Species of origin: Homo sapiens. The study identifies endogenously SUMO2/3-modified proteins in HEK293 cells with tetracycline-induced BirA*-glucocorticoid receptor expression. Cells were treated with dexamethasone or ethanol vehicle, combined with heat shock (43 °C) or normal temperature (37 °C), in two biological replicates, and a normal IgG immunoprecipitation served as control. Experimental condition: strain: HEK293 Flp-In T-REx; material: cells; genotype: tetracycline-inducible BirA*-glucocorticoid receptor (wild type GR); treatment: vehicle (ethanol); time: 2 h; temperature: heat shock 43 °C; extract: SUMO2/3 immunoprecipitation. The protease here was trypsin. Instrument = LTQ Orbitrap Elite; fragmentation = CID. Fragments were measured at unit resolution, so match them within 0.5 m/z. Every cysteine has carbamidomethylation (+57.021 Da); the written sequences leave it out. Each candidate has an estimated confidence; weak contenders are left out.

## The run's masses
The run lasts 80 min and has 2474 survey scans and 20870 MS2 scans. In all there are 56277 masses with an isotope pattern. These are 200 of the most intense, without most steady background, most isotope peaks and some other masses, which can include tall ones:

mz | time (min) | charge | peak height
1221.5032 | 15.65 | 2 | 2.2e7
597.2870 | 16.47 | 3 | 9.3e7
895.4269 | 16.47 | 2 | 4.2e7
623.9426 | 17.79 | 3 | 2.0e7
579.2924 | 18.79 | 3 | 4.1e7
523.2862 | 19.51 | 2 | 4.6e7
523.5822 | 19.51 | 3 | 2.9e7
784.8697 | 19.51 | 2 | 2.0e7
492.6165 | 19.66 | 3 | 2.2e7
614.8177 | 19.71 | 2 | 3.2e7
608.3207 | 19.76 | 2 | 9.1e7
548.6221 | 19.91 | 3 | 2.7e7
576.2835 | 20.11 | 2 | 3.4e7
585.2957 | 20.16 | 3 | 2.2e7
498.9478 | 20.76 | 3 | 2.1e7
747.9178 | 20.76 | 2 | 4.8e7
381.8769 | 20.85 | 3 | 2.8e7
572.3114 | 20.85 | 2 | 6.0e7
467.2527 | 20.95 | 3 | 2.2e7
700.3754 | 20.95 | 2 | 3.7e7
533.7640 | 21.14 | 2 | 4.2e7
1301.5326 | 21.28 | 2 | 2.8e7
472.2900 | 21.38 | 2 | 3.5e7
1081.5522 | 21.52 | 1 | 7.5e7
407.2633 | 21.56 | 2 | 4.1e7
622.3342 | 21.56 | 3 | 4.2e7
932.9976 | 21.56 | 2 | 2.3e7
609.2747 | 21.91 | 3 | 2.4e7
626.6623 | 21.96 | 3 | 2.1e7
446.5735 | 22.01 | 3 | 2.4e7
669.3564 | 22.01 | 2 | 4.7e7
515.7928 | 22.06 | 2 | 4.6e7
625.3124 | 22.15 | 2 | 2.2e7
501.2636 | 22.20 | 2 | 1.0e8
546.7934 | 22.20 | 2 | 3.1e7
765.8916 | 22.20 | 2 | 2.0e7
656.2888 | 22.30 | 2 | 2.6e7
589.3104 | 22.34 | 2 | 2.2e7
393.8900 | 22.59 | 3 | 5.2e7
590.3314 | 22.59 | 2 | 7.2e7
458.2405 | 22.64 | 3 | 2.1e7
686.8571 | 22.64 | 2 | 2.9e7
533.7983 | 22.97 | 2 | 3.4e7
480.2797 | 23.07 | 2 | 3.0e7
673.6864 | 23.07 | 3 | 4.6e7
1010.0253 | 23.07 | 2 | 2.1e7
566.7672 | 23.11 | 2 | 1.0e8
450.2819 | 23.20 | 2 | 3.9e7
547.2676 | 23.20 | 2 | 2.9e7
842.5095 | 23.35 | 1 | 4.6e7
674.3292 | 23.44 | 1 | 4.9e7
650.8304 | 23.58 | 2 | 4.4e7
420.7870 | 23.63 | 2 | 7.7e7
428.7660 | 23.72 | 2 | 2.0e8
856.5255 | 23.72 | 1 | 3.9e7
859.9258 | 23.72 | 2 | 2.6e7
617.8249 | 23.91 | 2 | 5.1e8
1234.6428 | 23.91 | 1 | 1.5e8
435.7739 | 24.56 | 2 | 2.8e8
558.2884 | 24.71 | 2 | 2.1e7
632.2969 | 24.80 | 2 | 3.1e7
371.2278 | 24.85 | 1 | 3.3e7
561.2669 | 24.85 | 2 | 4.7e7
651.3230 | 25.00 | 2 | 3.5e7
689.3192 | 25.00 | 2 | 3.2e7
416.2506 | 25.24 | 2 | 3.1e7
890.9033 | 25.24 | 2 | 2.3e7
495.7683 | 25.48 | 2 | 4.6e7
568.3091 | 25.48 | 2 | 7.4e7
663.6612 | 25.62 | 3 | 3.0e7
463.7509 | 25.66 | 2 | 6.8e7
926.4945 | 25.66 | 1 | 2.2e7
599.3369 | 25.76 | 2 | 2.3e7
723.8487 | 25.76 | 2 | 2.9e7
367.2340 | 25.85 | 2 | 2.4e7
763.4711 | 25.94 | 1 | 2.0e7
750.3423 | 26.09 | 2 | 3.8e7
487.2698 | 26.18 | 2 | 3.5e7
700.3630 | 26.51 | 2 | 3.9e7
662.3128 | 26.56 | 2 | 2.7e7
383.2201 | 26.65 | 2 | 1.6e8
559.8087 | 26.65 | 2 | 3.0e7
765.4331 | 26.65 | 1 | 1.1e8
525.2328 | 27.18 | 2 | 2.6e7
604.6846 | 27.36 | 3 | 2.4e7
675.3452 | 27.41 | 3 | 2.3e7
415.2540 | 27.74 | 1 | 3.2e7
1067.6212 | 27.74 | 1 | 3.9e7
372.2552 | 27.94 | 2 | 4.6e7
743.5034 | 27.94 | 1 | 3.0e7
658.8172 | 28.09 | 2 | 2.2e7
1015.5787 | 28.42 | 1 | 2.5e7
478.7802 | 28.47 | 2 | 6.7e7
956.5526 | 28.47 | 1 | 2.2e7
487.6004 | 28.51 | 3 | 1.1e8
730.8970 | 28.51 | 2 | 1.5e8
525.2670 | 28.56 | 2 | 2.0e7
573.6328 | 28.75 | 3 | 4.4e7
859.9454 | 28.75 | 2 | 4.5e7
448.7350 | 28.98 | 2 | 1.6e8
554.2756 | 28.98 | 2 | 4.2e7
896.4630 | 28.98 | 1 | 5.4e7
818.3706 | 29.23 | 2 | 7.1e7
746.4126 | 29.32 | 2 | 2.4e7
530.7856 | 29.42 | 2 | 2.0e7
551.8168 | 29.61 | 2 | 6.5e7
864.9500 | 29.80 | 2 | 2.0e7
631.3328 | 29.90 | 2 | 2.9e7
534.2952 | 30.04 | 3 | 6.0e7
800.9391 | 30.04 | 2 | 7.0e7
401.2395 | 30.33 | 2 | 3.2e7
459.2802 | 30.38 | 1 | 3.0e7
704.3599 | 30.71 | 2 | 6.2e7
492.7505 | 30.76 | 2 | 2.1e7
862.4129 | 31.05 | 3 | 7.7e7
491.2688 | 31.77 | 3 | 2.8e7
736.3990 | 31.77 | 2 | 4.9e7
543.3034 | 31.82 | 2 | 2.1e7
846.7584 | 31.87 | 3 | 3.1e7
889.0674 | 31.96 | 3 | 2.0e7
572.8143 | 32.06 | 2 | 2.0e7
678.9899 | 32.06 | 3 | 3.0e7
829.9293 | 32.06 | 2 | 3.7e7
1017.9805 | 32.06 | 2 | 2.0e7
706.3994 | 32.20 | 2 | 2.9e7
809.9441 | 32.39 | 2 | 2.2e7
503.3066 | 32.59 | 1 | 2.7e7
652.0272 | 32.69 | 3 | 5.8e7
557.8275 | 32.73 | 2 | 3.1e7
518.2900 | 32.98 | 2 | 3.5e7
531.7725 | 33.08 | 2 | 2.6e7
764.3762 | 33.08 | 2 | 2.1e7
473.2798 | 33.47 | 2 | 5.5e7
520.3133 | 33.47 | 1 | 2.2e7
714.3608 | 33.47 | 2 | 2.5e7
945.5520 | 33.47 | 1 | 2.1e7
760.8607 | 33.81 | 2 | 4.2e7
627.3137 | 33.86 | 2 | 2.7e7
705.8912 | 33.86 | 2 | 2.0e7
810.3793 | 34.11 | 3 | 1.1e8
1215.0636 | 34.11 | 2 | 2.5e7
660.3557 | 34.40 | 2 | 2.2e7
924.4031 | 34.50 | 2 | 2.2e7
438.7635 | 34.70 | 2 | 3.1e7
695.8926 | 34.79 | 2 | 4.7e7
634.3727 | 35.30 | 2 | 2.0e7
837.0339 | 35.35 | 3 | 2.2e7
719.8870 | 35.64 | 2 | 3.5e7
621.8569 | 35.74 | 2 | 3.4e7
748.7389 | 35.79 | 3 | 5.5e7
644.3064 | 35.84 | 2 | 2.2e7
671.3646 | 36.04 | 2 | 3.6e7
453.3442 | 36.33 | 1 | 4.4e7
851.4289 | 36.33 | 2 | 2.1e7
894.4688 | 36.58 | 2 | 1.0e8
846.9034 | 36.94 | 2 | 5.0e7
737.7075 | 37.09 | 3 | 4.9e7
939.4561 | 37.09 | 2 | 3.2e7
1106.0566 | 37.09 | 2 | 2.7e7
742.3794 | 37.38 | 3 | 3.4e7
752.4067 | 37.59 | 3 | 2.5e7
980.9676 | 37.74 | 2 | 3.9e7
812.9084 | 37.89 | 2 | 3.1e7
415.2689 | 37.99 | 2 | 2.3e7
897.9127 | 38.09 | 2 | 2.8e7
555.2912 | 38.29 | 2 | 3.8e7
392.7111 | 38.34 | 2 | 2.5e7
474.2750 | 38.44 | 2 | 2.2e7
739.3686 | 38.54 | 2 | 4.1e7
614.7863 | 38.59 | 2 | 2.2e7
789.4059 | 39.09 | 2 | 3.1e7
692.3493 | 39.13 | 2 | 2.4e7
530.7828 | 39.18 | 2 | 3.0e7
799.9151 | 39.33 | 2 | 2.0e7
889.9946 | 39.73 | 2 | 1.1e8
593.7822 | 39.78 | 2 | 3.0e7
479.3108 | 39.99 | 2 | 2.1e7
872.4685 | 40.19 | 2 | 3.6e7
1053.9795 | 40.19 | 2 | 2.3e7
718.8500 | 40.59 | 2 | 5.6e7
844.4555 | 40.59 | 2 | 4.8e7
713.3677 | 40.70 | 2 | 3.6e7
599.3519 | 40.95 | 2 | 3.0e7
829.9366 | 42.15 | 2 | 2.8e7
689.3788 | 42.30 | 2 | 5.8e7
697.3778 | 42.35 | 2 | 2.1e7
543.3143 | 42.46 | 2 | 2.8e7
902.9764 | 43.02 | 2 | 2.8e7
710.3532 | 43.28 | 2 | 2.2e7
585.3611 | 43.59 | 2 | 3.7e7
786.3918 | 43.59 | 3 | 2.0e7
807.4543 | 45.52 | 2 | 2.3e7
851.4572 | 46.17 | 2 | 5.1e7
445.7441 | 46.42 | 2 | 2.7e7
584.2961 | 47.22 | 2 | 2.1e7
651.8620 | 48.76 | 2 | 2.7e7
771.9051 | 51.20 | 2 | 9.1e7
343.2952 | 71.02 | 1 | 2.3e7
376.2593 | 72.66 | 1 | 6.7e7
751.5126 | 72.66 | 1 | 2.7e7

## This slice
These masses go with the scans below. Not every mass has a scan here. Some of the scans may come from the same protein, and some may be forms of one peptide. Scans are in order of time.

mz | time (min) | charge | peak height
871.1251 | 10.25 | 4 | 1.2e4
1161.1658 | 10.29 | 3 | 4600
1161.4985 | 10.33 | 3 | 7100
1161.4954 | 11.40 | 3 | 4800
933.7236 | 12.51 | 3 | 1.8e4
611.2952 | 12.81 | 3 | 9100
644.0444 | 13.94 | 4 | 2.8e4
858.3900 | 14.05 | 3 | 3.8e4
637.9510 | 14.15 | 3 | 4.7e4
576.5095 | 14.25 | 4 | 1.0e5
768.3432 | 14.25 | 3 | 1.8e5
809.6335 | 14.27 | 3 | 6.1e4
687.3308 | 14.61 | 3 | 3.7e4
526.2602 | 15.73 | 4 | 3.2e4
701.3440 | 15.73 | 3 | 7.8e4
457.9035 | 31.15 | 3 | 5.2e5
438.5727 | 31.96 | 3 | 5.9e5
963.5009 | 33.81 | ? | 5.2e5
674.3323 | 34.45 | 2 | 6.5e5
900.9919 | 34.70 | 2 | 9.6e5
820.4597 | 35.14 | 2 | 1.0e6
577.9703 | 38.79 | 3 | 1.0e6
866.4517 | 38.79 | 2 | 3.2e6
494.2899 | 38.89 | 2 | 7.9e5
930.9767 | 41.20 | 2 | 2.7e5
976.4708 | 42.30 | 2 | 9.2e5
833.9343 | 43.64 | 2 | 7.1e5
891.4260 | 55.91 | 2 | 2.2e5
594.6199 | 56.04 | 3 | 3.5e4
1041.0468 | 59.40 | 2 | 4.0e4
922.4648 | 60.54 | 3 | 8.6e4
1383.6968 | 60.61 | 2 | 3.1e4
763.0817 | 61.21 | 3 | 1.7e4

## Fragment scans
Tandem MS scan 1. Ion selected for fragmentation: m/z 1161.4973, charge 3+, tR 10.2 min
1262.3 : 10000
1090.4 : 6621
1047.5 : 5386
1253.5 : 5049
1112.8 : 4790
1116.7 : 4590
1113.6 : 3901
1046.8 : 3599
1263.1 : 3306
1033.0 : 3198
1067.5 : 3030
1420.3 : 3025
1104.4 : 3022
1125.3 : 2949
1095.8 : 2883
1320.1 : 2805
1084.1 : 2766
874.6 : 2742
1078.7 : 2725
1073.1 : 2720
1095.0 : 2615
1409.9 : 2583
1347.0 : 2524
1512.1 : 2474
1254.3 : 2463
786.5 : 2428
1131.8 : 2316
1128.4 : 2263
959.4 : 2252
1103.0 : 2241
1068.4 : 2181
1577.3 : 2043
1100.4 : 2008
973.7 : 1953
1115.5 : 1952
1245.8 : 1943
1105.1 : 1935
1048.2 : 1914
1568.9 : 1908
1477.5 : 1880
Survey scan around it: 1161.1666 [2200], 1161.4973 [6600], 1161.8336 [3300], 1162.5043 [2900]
Matched peaks: 786.5 -> y7, 1116.7 -> y10, 874.6 -> y16++, 1262.3 -> y23++, 1320.1 -> y24++, 1477.5 -> y27++, 1090.4 -> y31+++, 959.4 -> b10, 1112.8 -> y20++ or b32+++
Matches:
1) TLNGGSDAQDGNQPQHN(+0.98)GESNEDSKDNHEASTK 0.40
2) TLNGGSDAQDGNQPQHNGESNEDSKDNHEASTK with an M+1 precursor 0.30
3) none of these 0.30
Source protein: PC4 and SFRS1-interacting protein (PSIP1, O75475), if the peptide is right

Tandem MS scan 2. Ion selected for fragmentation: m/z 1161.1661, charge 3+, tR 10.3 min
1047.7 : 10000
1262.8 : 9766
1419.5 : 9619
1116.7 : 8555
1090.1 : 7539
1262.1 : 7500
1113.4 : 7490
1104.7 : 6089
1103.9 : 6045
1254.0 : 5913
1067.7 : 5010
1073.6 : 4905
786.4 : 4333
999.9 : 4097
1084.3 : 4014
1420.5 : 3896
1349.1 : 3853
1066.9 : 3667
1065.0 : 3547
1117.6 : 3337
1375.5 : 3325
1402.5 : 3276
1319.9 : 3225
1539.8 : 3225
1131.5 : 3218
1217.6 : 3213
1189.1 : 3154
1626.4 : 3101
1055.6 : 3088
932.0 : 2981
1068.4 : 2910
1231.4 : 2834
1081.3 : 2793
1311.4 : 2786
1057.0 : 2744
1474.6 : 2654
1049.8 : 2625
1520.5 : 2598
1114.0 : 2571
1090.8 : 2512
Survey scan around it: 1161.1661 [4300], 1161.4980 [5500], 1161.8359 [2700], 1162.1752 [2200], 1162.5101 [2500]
Matched peaks: 786.4 -> y7, 1116.7 -> y10, 1231.4 -> y11, 1474.6 -> y13, 999.9 -> y18++, 1262.1 -> y23++, 1319.9 -> y24++, 1419.5 -> y26++, 1520.5 -> y28++, 1090.1 -> y31+++, 1049.8 -> b30+++, 1117.6 -> y10 M+1
Matches:
1) TLNGGSDAQDGNQPQHNGESNEDSKDNHEASTK 0.90
Source protein: PC4 and SFRS1-interacting protein (PSIP1, O75475)

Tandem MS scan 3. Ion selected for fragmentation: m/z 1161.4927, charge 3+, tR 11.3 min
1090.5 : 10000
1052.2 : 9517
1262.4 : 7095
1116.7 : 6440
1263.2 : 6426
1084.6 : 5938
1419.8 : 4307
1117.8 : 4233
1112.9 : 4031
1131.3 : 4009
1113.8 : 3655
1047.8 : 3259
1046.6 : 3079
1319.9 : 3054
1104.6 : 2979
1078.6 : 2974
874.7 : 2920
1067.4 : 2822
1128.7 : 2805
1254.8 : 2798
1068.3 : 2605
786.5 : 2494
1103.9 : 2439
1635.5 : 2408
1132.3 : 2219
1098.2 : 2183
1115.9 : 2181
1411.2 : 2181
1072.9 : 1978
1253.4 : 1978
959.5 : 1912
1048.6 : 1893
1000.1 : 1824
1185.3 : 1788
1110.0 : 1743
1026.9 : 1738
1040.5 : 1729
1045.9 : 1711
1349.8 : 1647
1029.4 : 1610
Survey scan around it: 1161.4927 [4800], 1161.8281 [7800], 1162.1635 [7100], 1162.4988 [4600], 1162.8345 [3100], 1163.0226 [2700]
Compared with scan 2, the neutral mass is about 0.98 Da heavier. Shared peaks include that scan's y7, y10, y23++, y24++, y26++ and y31+++.
Matched peaks: 786.5 -> y7, 1029.4 -> y9, 1116.7 -> y10, 1262.4 -> y23++, 1319.9 -> y24++, 1419.8 -> y26++, 1052.2 -> y30+++, 1090.5 -> y31+++, 959.5 -> b10, 1103.9 -> y20-H2O++, 1112.9 -> y20++ or b32+++, 1117.8 -> y10 M+1
Matches:
1) TLNGGSDAQDGNQPQHN(+0.98)GESNEDSKDNHEASTK 0.50
2) TLNGGSDAQDGNQPQHNGESN(+0.98)EDSKDNHEASTK 0.10
3) TLNGGSDAQDGN(+0.98)QPQHNGESNEDSKDNHEASTK 0.10
4) TLNGGSDAQDGNQPQ(+0.98)HNGESNEDSKDNHEASTK 0.05
5) none of these 0.25
Source protein: PC4 and SFRS1-interacting protein (PSIP1, O75475), if the peptide is right

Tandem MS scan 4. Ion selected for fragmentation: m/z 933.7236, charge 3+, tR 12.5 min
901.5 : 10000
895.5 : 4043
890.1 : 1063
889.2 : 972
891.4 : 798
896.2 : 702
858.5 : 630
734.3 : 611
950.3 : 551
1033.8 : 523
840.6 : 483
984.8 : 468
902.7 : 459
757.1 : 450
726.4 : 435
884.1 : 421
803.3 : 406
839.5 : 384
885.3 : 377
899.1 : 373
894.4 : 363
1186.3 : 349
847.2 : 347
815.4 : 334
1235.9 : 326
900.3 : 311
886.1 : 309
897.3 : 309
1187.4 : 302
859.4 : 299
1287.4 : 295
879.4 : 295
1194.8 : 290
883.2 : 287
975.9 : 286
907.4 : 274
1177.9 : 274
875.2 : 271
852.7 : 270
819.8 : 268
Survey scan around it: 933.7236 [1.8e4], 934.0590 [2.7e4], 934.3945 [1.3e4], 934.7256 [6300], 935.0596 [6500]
Matched peaks: 726.4 -> y6, 839.5 -> y7, 757.1 -> y13++, 734.3 -> b7, 803.3 -> b8-H3PO4
Matches:
1) KSDGACDS(+79.97)PSSDKENSSQIAQDHQK 0.80
2) none of these 0.20
Source protein: Tyrosine-protein kinase BAZ1B (BAZ1B, Q9UIG0), if the peptide is right

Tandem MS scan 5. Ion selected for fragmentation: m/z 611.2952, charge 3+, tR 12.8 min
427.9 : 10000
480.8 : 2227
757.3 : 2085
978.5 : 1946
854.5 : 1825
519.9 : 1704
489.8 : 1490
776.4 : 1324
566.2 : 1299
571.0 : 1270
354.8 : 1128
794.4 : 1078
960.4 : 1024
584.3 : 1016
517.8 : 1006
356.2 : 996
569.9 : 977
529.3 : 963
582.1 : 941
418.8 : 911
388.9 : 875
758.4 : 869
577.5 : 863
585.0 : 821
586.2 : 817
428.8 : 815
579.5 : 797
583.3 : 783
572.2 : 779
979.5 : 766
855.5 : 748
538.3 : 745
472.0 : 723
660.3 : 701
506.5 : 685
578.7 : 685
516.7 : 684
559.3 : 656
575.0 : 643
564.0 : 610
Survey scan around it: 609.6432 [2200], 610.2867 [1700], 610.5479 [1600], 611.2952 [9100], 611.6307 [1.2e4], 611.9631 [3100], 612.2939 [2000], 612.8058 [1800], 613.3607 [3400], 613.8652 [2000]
Matched peaks: 559.3 -> y5, 660.3 -> y6, 757.3 -> y7, 854.5 -> y8, 427.9 -> y8++, 519.9 -> y10++, 506.5 -> b4, 794.4 -> b8, 978.5 -> b10, 489.8 -> b10++, 538.3 -> b11++, 776.4 -> b8-H2O, 960.4 -> b10-H2O, 480.8 -> b10-H2O++, 529.3 -> b11-H2O++, 758.4 -> y7 M+1, 855.5 -> y8 M+1, 979.5 -> b10 M+1
Matches:
1) RPDHSGGSPSPPTSEPAR 0.90
Source protein: Smad nuclear-interacting protein 1 (SNIP1, Q8TAD8)

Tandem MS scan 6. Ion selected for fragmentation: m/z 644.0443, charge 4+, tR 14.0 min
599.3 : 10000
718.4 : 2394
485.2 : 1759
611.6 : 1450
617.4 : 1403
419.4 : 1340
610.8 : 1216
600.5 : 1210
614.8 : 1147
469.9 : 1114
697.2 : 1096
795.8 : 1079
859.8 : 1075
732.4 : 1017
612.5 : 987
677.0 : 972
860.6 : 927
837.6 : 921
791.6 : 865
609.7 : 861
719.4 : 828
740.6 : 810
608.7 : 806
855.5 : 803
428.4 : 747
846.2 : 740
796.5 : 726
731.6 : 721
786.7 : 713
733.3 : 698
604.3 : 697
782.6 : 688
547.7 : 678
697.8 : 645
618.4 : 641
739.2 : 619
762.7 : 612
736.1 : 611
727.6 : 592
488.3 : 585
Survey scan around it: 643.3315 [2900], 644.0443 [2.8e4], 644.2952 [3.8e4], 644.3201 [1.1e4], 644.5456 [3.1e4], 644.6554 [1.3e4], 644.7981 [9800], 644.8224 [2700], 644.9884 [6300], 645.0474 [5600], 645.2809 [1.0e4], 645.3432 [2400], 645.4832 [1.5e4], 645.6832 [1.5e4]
Matched peaks: 488.3 -> y4, 617.4 -> y5, 718.4 -> y6, 855.5 -> y7, 428.4 -> y7++, 611.6 -> y10++, 740.6 -> y12++, 732.4 -> b6, 677.0 -> b11++, 727.6 -> b12++, 791.6 -> b13++, 859.8 -> b14++, 599.3 -> y5-H2O, 600.5 -> y5-H2O M+1, 618.4 -> y5 M+1, 719.4 -> y6 M+1
Matches:
1) NRVDSCPHQEETQHHTEEALR 0.99
Source protein: Rho GTPase-activating protein 19 (ARHGAP19, Q14CB8)

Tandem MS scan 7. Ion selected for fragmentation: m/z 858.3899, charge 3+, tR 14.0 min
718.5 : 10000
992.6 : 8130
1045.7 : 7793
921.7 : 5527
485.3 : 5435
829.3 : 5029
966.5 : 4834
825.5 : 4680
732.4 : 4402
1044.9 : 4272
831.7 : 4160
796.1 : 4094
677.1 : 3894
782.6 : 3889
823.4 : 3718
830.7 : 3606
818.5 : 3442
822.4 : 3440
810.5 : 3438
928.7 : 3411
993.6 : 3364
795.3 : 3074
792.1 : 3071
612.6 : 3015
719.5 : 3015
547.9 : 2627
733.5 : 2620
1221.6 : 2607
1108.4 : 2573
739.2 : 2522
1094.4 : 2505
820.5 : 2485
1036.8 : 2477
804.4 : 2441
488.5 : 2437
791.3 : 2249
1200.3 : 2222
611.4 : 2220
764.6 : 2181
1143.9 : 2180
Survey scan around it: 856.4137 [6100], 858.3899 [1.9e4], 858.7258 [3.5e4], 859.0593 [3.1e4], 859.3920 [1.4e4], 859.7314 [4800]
Same neutral mass as scan 6, at another charge and at about the same time. Recurring here: that scan's b6, b11++, b13++, y4, y6 and y10++.
Matched peaks: 488.5 -> y4, 718.5 -> y6, 992.6 -> y8, 1221.6 -> y10, 611.4 -> y10++, 804.4 -> y13++, 921.7 -> y15++, 1044.9 -> y17++, 820.5 -> y20+++, 485.3 -> b4, 732.4 -> b6, 966.5 -> b8, 547.9 -> b9++, 612.6 -> b10++, 677.1 -> b11++, 791.3 -> b13++, 928.7 -> b15++, 1108.4 -> b18++, 739.2 -> b18+++, 1143.9 -> b19++, 1200.3 -> b20++, 719.5 -> y6 M+1, 733.5 -> b6 M+1, 993.6 -> y8 M+1
Matches:
1) NRVDSCPHQEETQHHTEEALR 0.99
Source protein: Rho GTPase-activating protein 19 (ARHGAP19, Q14CB8)

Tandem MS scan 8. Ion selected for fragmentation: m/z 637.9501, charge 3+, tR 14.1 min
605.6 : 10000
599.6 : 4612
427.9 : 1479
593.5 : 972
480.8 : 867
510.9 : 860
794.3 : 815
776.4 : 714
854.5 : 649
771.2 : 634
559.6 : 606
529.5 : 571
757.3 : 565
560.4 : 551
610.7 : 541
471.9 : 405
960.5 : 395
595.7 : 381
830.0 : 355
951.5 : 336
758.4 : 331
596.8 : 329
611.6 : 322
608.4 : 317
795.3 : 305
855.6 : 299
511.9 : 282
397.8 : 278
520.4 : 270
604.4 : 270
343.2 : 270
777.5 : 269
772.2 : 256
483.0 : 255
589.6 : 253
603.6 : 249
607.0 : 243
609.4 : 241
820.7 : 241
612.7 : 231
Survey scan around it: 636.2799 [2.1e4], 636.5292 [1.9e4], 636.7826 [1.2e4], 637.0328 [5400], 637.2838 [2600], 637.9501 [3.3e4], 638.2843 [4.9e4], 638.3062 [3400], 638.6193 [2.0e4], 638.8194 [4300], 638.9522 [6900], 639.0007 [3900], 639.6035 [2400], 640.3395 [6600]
Compared with scan 5, this peptide measures about 79.96 Da heavier. Shared peaks include that scan's b8, y7, y8 and y8++.
Matched peaks: 343.2 -> y3, 757.3 -> y7, 854.5 -> y8, 427.9 -> y8++, 593.5 -> b5, 794.3 -> b8, 960.5 -> b10-H3PO4, 480.8 -> b10-H3PO4++, 510.9 -> y10-H3PO4++ or y9++, 605.6 -> precursor-H3PO4+++, 758.4 -> y7 M+1, 795.3 -> b8 M+1, 855.6 -> y8 M+1
Matches:
1) RPDHSGGSPS(+79.97)PPTSEPAR 0.90
2) RPDHSGGS(+79.97)PSPPTSEPAR 0.05
Source protein: Smad nuclear-interacting protein 1 (SNIP1, Q8TAD8)

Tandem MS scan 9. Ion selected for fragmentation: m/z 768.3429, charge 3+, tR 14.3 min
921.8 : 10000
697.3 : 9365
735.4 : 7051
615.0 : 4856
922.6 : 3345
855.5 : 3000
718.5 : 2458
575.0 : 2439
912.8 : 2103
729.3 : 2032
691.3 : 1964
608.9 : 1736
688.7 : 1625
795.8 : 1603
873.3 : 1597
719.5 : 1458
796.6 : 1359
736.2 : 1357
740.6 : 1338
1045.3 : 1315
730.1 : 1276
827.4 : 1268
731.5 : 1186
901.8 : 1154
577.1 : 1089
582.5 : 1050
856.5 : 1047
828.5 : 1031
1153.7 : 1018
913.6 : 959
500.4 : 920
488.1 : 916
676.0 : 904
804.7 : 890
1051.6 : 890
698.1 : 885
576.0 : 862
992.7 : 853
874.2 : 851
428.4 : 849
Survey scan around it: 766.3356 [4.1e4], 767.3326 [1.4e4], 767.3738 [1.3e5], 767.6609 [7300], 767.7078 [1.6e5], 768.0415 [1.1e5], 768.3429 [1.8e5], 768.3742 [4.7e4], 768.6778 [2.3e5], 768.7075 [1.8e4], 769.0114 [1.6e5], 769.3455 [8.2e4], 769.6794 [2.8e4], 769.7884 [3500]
Compared with scan 7, this peptide measures about 270.14 Da lighter. Recurring here: scan 7's y6, y13++, y15++ and y17++.
Matched peaks: 718.5 -> y6, 855.5 -> y7, 428.4 -> y7++, 676.0 -> y11++, 740.6 -> y12++, 804.7 -> y13++, 873.3 -> y14++, 582.5 -> y14+++, 921.8 -> y15++, 615.0 -> y15+++, 1045.3 -> y17++, 697.3 -> y17+++, 735.4 -> y18+++, 488.1 -> y4 or y12-H2O+++, 992.7 -> y8 or y16-H2O++, 719.5 -> y6 M+1, 856.5 -> y7 M+1
Matches:
1) VDSCPHQEETQHHTEEALR 0.99
Source protein: Rho GTPase-activating protein 19 (ARHGAP19, Q14CB8)

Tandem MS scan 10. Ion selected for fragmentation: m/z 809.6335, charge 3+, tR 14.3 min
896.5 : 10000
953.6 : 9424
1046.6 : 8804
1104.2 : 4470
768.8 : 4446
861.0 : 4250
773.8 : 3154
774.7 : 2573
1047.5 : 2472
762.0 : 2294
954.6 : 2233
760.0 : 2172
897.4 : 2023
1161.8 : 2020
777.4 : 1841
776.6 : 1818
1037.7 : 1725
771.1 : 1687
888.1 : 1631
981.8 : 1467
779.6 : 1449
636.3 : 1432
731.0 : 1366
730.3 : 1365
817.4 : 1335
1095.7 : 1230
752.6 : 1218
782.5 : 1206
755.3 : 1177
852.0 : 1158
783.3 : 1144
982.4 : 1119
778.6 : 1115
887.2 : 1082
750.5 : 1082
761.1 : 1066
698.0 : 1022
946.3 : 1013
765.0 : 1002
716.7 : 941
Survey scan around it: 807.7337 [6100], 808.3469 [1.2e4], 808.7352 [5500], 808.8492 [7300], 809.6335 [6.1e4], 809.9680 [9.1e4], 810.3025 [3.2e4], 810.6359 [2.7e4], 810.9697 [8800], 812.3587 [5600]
Matched peaks: 636.3 -> y6, 946.3 -> b8, 760.0 -> b13++, 861.0 -> b15++, 896.5 -> b16++, 953.6 -> b17++, 981.8 -> b18++, 1046.6 -> b19++, 1104.2 -> b20++, 1161.8 -> b21++, 817.4 -> b7 or b14++
Matches:
1) DDEKEAEEGEDDRDSANGEDDS 0.90
Source protein: Heterogeneous nuclear ribonucleoproteins C1/C2 (HNRNPC, P07910)

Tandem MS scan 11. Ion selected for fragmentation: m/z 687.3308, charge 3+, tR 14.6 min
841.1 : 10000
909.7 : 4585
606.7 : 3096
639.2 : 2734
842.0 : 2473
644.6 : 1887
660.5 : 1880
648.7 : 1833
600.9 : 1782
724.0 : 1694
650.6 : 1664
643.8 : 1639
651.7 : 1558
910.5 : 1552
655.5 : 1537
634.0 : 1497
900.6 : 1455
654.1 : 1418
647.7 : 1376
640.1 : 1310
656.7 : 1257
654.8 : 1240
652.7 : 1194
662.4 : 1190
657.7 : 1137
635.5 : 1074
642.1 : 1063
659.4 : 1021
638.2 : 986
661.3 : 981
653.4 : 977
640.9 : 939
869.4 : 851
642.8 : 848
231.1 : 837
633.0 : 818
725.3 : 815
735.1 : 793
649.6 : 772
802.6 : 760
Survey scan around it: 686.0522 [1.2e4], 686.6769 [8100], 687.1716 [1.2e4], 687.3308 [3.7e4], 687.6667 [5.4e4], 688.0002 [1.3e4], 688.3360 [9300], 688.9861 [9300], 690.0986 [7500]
Matched peaks: 725.3 -> y6, 735.1 -> y13++, 841.1 -> y15++, 909.7 -> y16++, 606.7 -> y16+++, 659.4 -> b12-H2O++
Matches:
1) NKHPDEDAVEAEGHEVKR 0.60
2) none of these 0.40
Source protein: Serine/threonine-protein phosphatase 4 regulatory subunit 2 (PPP4R2, Q9NY27), if the peptide is right

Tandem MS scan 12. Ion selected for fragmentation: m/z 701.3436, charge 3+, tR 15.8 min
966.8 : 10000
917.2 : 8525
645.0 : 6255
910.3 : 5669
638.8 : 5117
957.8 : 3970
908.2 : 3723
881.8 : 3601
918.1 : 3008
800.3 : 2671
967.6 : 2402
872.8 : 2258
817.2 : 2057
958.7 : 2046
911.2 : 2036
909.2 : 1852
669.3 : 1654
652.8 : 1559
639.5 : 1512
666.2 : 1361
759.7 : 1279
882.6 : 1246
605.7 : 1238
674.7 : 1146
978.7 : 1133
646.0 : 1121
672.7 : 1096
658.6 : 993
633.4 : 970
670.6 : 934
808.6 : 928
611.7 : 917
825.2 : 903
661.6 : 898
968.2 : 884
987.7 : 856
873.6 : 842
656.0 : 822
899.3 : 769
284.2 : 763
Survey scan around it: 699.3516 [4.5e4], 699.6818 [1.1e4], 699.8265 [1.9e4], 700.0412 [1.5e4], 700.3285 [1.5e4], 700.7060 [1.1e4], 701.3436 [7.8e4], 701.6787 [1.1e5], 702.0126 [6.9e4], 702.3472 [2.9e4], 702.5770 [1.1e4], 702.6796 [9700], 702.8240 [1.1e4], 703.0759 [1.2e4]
Matched peaks: 284.2 -> y2, 759.7 -> y12++, 817.2 -> y13++, 881.8 -> y14++, 917.2 -> y15++, 966.8 -> y16++, 910.3 -> b16++, 978.7 -> b17++, 652.8 -> b17+++, 645.0 -> y16+++ or y10++
Matches:
1) AVVAEDNNIKENDYKDHK 0.90
Source protein: Isoform 3 of E3 SUMO-protein ligase ZNF451 (ZNF451, Q9Y4E5-4)

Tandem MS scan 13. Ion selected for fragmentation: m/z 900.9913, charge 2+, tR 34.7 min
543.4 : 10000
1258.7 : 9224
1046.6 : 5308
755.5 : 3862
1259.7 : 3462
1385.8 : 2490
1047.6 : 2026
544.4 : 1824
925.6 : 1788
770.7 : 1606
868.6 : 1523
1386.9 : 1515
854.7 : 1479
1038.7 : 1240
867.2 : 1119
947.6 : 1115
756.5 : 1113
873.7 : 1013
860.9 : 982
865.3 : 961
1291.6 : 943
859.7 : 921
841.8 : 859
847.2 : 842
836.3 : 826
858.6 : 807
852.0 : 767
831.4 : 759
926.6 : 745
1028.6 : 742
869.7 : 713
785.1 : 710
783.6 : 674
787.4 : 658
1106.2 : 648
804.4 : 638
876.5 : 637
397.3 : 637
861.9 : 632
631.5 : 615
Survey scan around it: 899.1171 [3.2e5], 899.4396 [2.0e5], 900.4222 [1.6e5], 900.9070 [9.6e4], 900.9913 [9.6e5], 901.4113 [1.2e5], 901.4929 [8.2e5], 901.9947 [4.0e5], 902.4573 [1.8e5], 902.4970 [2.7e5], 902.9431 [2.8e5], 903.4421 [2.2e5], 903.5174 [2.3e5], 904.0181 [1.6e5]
Matched peaks: 543.4 -> y5, 755.5 -> y7, 854.7 -> y8, 925.6 -> y9, 1038.7 -> y10, 1385.8 -> y13, 876.5 -> b8, 947.6 -> b9, 1046.6 -> b10, 1258.7 -> b12, 858.6 -> b8-H2O, 1028.6 -> b10-H2O, 544.4 -> y5 M+1, 756.5 -> y7 M+1, 926.6 -> y9 M+1, 1047.6 -> b10 M+1, 1259.7 -> b12 M+1, 1386.9 -> y13 M+1
Matches:
1) KSEAPSYIAVPDPSVLK 0.90
Source protein: Sex comb on midleg-like protein 2 (SCML2, Q9UQR0)

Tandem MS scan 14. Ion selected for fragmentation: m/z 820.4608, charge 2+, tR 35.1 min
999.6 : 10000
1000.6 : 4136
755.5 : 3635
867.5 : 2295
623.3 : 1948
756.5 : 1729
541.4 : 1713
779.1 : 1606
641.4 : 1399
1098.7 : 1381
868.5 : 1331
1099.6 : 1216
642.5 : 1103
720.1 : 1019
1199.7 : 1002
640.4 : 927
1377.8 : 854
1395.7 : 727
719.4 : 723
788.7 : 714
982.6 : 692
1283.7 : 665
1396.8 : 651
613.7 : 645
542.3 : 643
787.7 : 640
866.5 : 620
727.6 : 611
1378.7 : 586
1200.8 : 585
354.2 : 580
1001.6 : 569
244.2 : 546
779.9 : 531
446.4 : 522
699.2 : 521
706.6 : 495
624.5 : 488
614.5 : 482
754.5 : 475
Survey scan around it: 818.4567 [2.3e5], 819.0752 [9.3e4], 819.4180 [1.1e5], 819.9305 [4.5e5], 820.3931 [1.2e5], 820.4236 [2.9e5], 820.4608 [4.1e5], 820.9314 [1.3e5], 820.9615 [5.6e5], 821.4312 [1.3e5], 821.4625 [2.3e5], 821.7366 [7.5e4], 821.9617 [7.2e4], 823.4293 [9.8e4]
Matched peaks: 244.2 -> y2, 541.4 -> y5, 640.4 -> y6, 999.6 -> y9, 1098.7 -> y10, 1199.7 -> y11, 542.3 -> b5, 641.4 -> b6, 1099.6 -> b10, 1396.8 -> b13, 719.4 -> y13-H2O++, 623.3 -> b6-H2O, 1200.8 -> y11 M+1
Matches:
1) SPQQTVPYVVPLSPK 0.90
Source protein: Sex comb on midleg-like protein 2 (SCML2, Q9UQR0)

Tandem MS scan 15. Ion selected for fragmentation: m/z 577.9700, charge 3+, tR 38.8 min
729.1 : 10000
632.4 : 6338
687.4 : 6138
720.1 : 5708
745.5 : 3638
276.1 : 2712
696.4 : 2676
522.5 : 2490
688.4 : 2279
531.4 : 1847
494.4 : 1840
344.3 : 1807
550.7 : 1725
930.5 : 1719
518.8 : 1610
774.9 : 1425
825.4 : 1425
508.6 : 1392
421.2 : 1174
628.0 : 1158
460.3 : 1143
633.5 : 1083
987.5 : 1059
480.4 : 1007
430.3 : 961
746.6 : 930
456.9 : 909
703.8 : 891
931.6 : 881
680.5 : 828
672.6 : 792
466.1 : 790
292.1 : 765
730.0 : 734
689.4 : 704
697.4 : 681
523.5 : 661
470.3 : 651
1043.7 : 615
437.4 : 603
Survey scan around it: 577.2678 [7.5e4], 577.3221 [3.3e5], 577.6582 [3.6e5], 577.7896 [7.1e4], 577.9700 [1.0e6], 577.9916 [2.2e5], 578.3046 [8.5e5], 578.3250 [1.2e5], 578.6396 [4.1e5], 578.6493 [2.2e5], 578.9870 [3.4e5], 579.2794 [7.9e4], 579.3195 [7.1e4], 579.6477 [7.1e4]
Matched peaks: 460.3 -> y4, 531.4 -> y5, 632.4 -> y6, 745.5 -> y7, 437.4 -> y8++, 518.8 -> y9++, 680.5 -> y12++, 729.1 -> y13++, 276.1 -> b2, 470.3 -> b4, 696.4 -> b6, 430.3 -> b7++, 987.5 -> b8, 494.4 -> b8++, 550.7 -> b9++, 672.6 -> b12++, 720.1 -> y13-H2O++, 421.2 -> b7-H2O++, 628.0 -> b11-H2O++, 633.5 -> y6 M+1, 697.4 -> b6 M+1, 746.6 -> y7 M+1
Matches:
1) FQPPPEYQLTAAELK 0.99
Source protein: BEN domain-containing protein 3 (BEND3, Q5T5X7)

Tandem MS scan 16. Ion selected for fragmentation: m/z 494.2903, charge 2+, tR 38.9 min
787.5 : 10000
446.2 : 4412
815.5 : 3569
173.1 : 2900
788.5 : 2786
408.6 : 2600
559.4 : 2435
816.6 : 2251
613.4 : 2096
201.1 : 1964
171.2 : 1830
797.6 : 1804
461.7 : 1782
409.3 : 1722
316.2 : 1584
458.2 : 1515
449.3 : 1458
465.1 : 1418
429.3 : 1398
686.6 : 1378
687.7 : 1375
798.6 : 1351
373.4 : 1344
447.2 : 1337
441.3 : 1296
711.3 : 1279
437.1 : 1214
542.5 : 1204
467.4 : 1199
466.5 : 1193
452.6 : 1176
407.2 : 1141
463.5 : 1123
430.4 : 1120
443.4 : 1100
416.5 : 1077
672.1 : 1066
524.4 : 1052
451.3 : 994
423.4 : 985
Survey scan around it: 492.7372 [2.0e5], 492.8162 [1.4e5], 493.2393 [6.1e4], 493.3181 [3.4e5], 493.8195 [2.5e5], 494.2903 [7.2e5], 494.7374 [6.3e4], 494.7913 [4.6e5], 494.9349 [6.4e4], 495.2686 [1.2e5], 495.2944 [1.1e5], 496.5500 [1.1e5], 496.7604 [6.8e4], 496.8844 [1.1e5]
Matched peaks: 446.2 -> y4, 559.4 -> y5, 787.5 -> y7, 201.1 -> b2, 316.2 -> b3, 429.3 -> b4, 542.5 -> b5, 524.4 -> b5-H2O, 173.1 -> a2, 447.2 -> y4 M+1, 788.5 -> y7 M+1
Matches:
1) SLDLLGLEK 0.95
Source protein: Tyrosyl-DNA phosphodiesterase 2 (TDP2, O95551)

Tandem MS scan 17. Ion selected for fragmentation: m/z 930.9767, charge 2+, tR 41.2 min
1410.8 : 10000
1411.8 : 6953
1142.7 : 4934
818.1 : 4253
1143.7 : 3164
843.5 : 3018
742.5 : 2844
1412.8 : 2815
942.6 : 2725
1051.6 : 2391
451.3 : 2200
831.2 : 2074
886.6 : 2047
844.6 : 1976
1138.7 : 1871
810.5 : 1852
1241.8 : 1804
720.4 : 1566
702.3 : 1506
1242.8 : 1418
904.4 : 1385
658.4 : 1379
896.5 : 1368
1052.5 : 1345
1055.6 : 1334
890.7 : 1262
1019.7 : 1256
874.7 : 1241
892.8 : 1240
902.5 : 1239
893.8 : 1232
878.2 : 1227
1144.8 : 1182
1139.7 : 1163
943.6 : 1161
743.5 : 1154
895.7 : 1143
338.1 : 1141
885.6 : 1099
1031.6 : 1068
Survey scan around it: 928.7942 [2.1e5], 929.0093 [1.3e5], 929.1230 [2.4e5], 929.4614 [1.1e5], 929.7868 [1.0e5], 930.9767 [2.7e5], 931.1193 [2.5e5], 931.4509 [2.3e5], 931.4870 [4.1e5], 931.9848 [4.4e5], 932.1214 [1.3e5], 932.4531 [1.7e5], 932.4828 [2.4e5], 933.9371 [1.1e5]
Matched peaks: 1051.6 -> y10, 1410.8 -> y13, 831.2 -> y15++, 874.7 -> y16++, 338.1 -> b3, 451.3 -> b4, 810.5 -> b7, 1055.6 -> b10, 658.4 -> b12++, 1052.5 -> y10 M+1, 1411.8 -> y13 M+1
Matches:
1) ISHLPFDGTSLFGQDVK 0.99
Source protein: Isoform 3 of E3 SUMO-protein ligase ZNF451 (ZNF451, Q9Y4E5-4)

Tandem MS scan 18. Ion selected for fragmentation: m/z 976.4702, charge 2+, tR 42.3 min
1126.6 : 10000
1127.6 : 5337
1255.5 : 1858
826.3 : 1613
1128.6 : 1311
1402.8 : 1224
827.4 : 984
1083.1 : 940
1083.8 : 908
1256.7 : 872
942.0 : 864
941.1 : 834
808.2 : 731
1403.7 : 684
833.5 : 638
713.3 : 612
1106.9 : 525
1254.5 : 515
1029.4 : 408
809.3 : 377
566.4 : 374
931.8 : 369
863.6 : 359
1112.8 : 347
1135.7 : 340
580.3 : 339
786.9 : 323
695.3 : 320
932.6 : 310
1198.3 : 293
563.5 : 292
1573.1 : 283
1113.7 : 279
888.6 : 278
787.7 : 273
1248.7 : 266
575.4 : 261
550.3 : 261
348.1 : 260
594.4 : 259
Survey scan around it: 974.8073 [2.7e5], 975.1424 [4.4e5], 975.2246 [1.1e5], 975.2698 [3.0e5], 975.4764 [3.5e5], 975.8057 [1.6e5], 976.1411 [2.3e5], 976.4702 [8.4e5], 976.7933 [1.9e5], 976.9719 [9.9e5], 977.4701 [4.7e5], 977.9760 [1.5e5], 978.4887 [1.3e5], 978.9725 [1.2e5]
Matched peaks: 575.4 -> y5, 833.5 -> y7, 1029.4 -> y9, 1126.6 -> y10, 1255.5 -> y11, 1402.8 -> y12, 941.1 -> y16++, 550.3 -> b5, 826.3 -> b7, 1248.7 -> b11, 808.2 -> b7-H2O, 827.4 -> b7 M+1, 1127.6 -> y10 M+1, 1256.7 -> y11 M+1, 1403.7 -> y12 M+1
Matches:
1) ALN(+0.98)SYFEPPVEESALER 0.85
2) none of these 0.15
Source protein: Tyrosyl-DNA phosphodiesterase 2 (TDP2, O95551)

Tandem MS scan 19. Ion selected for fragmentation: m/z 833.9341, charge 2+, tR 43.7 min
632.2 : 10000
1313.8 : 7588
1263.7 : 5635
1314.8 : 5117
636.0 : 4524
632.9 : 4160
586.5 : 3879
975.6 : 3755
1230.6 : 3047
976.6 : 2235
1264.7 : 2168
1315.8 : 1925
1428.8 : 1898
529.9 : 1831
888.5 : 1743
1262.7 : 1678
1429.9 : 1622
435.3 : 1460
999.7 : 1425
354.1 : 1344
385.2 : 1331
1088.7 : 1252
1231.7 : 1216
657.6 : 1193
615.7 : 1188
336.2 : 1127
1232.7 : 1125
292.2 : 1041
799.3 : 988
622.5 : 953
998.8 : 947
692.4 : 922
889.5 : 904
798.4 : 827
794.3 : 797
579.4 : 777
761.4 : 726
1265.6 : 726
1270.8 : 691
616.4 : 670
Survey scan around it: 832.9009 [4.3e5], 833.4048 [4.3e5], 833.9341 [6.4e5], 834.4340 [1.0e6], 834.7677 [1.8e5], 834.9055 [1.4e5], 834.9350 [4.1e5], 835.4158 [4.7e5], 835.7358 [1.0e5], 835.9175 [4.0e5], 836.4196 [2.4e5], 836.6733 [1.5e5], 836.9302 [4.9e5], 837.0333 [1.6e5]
Matched peaks: 435.3 -> y3, 888.5 -> y8, 975.6 -> y9, 1088.7 -> y10, 1313.8 -> y12, 657.6 -> y12++, 1428.8 -> y13, 354.1 -> b3, 579.4 -> b5, 692.4 -> b6, 336.2 -> b3-H2O, 761.4 -> b7-H2O, 889.5 -> y8 M+1, 976.6 -> y9 M+1, 1314.8 -> y12 M+1, 1429.9 -> y13 M+1
Matches:
1) HTDPQISGPLADLFR 0.90
Source protein: Sex comb on midleg-like protein 2 (SCML2, Q9UQR0)

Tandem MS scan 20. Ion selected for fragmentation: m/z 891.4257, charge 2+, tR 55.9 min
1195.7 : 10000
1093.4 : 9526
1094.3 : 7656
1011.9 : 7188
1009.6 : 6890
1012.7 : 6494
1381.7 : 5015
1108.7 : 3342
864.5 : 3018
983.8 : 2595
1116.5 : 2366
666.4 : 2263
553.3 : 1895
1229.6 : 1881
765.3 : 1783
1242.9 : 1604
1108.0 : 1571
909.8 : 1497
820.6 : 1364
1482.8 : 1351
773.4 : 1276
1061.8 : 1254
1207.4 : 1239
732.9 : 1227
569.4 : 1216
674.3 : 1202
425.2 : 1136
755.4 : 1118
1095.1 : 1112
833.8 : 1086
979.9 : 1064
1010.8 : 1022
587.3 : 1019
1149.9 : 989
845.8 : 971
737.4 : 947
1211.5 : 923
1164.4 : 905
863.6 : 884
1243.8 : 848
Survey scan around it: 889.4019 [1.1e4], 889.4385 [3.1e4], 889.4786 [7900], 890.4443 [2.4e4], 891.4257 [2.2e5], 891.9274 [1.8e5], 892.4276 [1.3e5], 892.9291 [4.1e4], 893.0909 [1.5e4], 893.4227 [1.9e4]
Matched peaks: 425.2 -> y3, 553.3 -> y4, 666.4 -> y5, 1009.6 -> y8, 1108.7 -> y9, 1195.7 -> y10, 1381.7 -> y11, 1482.8 -> y12, 587.3 -> b5, 674.3 -> b6, 773.4 -> b7, 1116.5 -> b10, 1229.6 -> b11, 732.9 -> y12-H2O++, 569.4 -> b5-H2O, 755.4 -> b7-H2O, 1010.8 -> y8 M+1
Matches:
1) DPSTWSVDEVIQFMK 0.99
Source protein: Sex comb on midleg-like protein 2 (SCML2, Q9UQR0)

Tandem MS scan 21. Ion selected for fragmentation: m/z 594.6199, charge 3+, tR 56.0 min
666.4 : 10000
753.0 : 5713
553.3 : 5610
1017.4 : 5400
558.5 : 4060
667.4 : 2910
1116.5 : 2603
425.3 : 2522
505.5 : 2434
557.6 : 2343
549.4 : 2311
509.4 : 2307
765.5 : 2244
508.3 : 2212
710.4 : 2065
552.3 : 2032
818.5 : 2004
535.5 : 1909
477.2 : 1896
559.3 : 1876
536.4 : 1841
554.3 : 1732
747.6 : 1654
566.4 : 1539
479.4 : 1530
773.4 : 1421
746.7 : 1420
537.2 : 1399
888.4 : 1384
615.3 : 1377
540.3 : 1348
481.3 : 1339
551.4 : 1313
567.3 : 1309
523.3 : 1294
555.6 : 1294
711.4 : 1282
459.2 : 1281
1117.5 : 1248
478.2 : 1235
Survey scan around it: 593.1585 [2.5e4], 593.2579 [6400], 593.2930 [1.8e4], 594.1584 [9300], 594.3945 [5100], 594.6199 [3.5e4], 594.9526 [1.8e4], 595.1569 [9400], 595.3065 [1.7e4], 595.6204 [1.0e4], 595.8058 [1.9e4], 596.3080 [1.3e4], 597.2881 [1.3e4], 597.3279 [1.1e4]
The same neutral mass as scan 20, in a different charge state and at about the same time. The peaks in common include scan 20's b7, b10, y3, y4 and y5.
Matched peaks: 425.3 -> y3, 553.3 -> y4, 666.4 -> y5, 765.5 -> y6, 505.5 -> y8++, 773.4 -> b7, 888.4 -> b8, 1017.4 -> b9, 509.4 -> b9++, 1116.5 -> b10, 558.5 -> b10++, 615.3 -> b11++, 753.0 -> b13++, 818.5 -> b14++, 554.3 -> y4 M+1, 667.4 -> y5 M+1, 1117.5 -> b10 M+1
Matches:
1) DPSTWSVDEVIQFMK 0.99
Source protein: Sex comb on midleg-like protein 2 (SCML2, Q9UQR0)

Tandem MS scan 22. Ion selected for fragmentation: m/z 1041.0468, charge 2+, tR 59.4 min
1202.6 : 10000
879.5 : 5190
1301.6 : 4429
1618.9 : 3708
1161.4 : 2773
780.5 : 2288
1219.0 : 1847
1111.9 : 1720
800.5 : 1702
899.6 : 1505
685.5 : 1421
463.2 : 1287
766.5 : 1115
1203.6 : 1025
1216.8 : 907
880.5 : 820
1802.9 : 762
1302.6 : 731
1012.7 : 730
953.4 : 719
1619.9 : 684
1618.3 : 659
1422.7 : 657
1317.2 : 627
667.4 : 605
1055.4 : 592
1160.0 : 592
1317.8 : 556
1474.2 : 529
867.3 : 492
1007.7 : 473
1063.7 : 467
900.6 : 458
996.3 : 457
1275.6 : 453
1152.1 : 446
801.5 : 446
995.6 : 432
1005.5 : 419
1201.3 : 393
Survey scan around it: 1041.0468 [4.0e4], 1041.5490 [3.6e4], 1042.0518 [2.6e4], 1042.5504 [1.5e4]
Matched peaks: 463.2 -> y4, 1202.6 -> y11, 1301.6 -> y12, 780.5 -> b7, 879.5 -> b8, 1063.7 -> b10, 1275.6 -> b12, 1422.7 -> b13, 1618.9 -> b15, 1802.9 -> b17, 880.5 -> b8 M+1, 1203.6 -> y11 M+1, 1302.6 -> y12 M+1, 1619.9 -> b15 M+1
Matches:
1) IPLDELVVPSPDFPVPSPY 0.90
Source protein: BEN domain-containing protein 3 (BEND3, Q5T5X7)

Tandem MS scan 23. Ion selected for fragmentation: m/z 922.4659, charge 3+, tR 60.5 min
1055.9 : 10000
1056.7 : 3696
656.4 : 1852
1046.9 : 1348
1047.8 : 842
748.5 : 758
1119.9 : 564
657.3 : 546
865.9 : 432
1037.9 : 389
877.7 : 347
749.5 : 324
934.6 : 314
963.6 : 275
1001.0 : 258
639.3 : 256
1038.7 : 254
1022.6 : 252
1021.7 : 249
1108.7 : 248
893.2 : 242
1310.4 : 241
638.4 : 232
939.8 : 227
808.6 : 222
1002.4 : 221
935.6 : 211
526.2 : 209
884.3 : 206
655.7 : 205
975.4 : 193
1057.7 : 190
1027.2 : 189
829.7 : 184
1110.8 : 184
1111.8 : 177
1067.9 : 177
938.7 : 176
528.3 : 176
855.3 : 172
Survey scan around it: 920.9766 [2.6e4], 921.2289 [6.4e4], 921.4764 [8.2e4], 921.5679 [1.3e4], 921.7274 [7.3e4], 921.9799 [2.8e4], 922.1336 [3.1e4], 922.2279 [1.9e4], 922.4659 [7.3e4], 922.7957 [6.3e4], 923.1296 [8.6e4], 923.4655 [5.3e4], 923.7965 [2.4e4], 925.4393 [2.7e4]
Matched peaks: 748.5 -> y6, 934.6 -> y7, 1021.7 -> y8, 1108.7 -> y9, 1055.9 -> y18++, 1119.9 -> y19++, 528.3 -> b5, 656.4 -> b6, 963.6 -> b9, 1046.9 -> y18-H2O++, 638.4 -> b6-H2O, 639.3 -> b6-NH3, 657.3 -> b6 M+1, 749.5 -> y6 M+1
Matches:
1) EGDLLQPPLGYQMNTSSWPMFLLK 0.90
Source protein: Sex comb on midleg-like protein 2 (SCML2, Q9UQR0)

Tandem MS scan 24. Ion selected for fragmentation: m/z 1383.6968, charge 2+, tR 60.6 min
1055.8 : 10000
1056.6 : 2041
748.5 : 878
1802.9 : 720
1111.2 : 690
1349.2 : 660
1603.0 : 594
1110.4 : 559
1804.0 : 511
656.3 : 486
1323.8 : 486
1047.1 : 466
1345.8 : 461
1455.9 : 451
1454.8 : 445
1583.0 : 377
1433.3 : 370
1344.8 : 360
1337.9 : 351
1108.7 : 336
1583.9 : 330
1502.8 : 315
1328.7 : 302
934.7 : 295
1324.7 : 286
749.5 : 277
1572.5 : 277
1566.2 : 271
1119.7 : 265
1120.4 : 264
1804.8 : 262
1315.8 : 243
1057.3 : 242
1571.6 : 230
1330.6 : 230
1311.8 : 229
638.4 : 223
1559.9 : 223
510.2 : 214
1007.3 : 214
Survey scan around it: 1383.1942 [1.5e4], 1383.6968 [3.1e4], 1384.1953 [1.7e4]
Matched peaks: 748.5 -> y6, 934.7 -> y7, 1108.7 -> y9, 1323.8 -> y11, 1454.8 -> y12, 1583.0 -> y13, 1802.9 -> y15, 1007.3 -> y17++, 1055.8 -> y18++, 1119.7 -> y19++, 656.3 -> b6, 1311.8 -> b12, 510.2 -> b5-H2O, 638.4 -> b6-H2O, 749.5 -> y6 M+1, 1324.7 -> y11 M+1, 1455.9 -> y12 M+1, 1583.9 -> y13 M+1
Matches:
1) EGDLLQPPLGYQMNTSSWPMFLLK with an M+1 precursor 0.90
Source protein: Sex comb on midleg-like protein 2 (SCML2, Q9UQR0)

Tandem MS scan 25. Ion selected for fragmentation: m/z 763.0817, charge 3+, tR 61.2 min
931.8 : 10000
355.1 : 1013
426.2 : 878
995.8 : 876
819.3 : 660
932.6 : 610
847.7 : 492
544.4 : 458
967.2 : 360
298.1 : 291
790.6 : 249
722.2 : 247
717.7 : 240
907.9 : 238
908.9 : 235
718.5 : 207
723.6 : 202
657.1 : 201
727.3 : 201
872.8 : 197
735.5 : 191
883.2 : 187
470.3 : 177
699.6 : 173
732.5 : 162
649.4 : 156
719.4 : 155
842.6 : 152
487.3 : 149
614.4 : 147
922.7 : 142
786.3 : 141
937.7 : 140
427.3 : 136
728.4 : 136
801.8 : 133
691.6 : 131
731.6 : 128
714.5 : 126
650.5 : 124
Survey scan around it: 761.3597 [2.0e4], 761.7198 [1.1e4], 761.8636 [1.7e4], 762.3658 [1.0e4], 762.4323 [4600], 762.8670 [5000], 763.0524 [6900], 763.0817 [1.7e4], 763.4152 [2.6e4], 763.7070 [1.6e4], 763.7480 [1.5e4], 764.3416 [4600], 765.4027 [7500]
Matched peaks: 544.4 -> y6, 790.6 -> y16++, 931.8 -> y20++, 967.2 -> y21++, 995.8 -> y22++, 298.1 -> b3, 355.1 -> b4, 426.2 -> b5, 427.3 -> b5 M+1
Matches:
1) (+42.01)-ALAGAPAGGPCAPALEALLGAGALR 0.90
Source protein: Transcription factor E2F1 (E2F1, Q01094)

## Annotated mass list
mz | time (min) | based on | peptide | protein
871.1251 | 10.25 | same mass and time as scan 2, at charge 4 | TLNGGSDAQDGNQPQHNGESNEDSKDNHEASTK | PSIP1
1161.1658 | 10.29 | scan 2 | TLNGGSDAQDGNQPQHNGESNEDSKDNHEASTK | PSIP1
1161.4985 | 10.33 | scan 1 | TLNGGSDAQDGNQPQHN(+0.98)GESNEDSKDNHEASTK (only a guess) | PSIP1, if the peptide is right
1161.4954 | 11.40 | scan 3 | TLNGGSDAQDGNQPQHN(+0.98)GESNEDSKDNHEASTK (uncertain) | PSIP1, if the peptide is right
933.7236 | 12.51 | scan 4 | KSDGACDS(+79.97)PSSDKENSSQIAQDHQK (uncertain) | BAZ1B, if the peptide is right
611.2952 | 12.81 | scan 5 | RPDHSGGSPSPPTSEPAR | SNIP1
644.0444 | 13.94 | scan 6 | NRVDSCPHQEETQHHTEEALR | ARHGAP19
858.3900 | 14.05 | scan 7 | NRVDSCPHQEETQHHTEEALR | ARHGAP19
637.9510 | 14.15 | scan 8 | RPDHSGGSPS(+79.97)PPTSEPAR (site uncertain) | SNIP1
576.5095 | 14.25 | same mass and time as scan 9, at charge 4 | VDSCPHQEETQHHTEEALR | ARHGAP19
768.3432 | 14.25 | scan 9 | VDSCPHQEETQHHTEEALR | ARHGAP19
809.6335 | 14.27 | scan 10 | DDEKEAEEGEDDRDSANGEDDS | HNRNPC
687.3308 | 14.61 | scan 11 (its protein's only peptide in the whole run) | NKHPDEDAVEAEGHEVKR (uncertain) | PPP4R2, if the peptide is right (rests on one peptide)
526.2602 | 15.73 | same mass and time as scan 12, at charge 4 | AVVAEDNNIKENDYKDHK | ZNF451
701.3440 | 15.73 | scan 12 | AVVAEDNNIKENDYKDHK | ZNF451
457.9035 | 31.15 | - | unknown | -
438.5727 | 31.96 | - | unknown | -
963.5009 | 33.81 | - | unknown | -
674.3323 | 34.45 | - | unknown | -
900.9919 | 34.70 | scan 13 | KSEAPSYIAVPDPSVLK | SCML2
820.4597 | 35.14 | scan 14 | SPQQTVPYVVPLSPK | SCML2
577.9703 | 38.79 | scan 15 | FQPPPEYQLTAAELK | BEND3
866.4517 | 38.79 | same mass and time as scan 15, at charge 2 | FQPPPEYQLTAAELK | BEND3
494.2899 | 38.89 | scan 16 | SLDLLGLEK | TDP2
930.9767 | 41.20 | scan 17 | ISHLPFDGTSLFGQDVK | ZNF451
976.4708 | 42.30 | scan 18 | ALN(+0.98)SYFEPPVEESALER | TDP2
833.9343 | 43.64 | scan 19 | HTDPQISGPLADLFR | SCML2
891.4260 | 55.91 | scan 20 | DPSTWSVDEVIQFMK | SCML2
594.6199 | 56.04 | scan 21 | DPSTWSVDEVIQFMK | SCML2
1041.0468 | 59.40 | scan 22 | IPLDELVVPSPDFPVPSPY | BEND3
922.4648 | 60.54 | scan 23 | EGDLLQPPLGYQMNTSSWPMFLLK | SCML2
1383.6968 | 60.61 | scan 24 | EGDLLQPPLGYQMNTSSWPMFLLK with an M+1 precursor | SCML2
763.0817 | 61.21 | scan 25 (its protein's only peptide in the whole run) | (+42.01)-ALAGAPAGGPCAPALEALLGAGALR | E2F1 (rests on one peptide)

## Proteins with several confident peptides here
- Scans 6, 7 and 9: 2 peptides of Rho GTPase-activating protein 19 (ARHGAP19, Q14CB8). These scans cover residues 354-374 of its 494 residues.
- Scans 12 and 17: 2 peptides of Isoform 3 of E3 SUMO-protein ligase ZNF451 (ZNF451, Q9Y4E5-4). These scans cover residues 474-508 of its 559 residues.
- Scans 13, 14, 19, 20, 21, 23 and 24: 5 peptides of Sex comb on midleg-like protein 2 (SCML2, Q9UQR0). These scans cover residues 124-147, 499-513, 605-621 and 627-656 of its 700 residues.
- Scans 15 and 22: 2 peptides of BEN domain-containing protein 3 (BEND3, Q5T5X7). These scans cover residues 240-254 and 701-719 of its 828 residues.
- Scans 16 and 18: 2 peptides of Tyrosyl-DNA phosphodiesterase 2 (TDP2, O95551). These scans cover residues 57-73 and 333-341 of its 362 residues.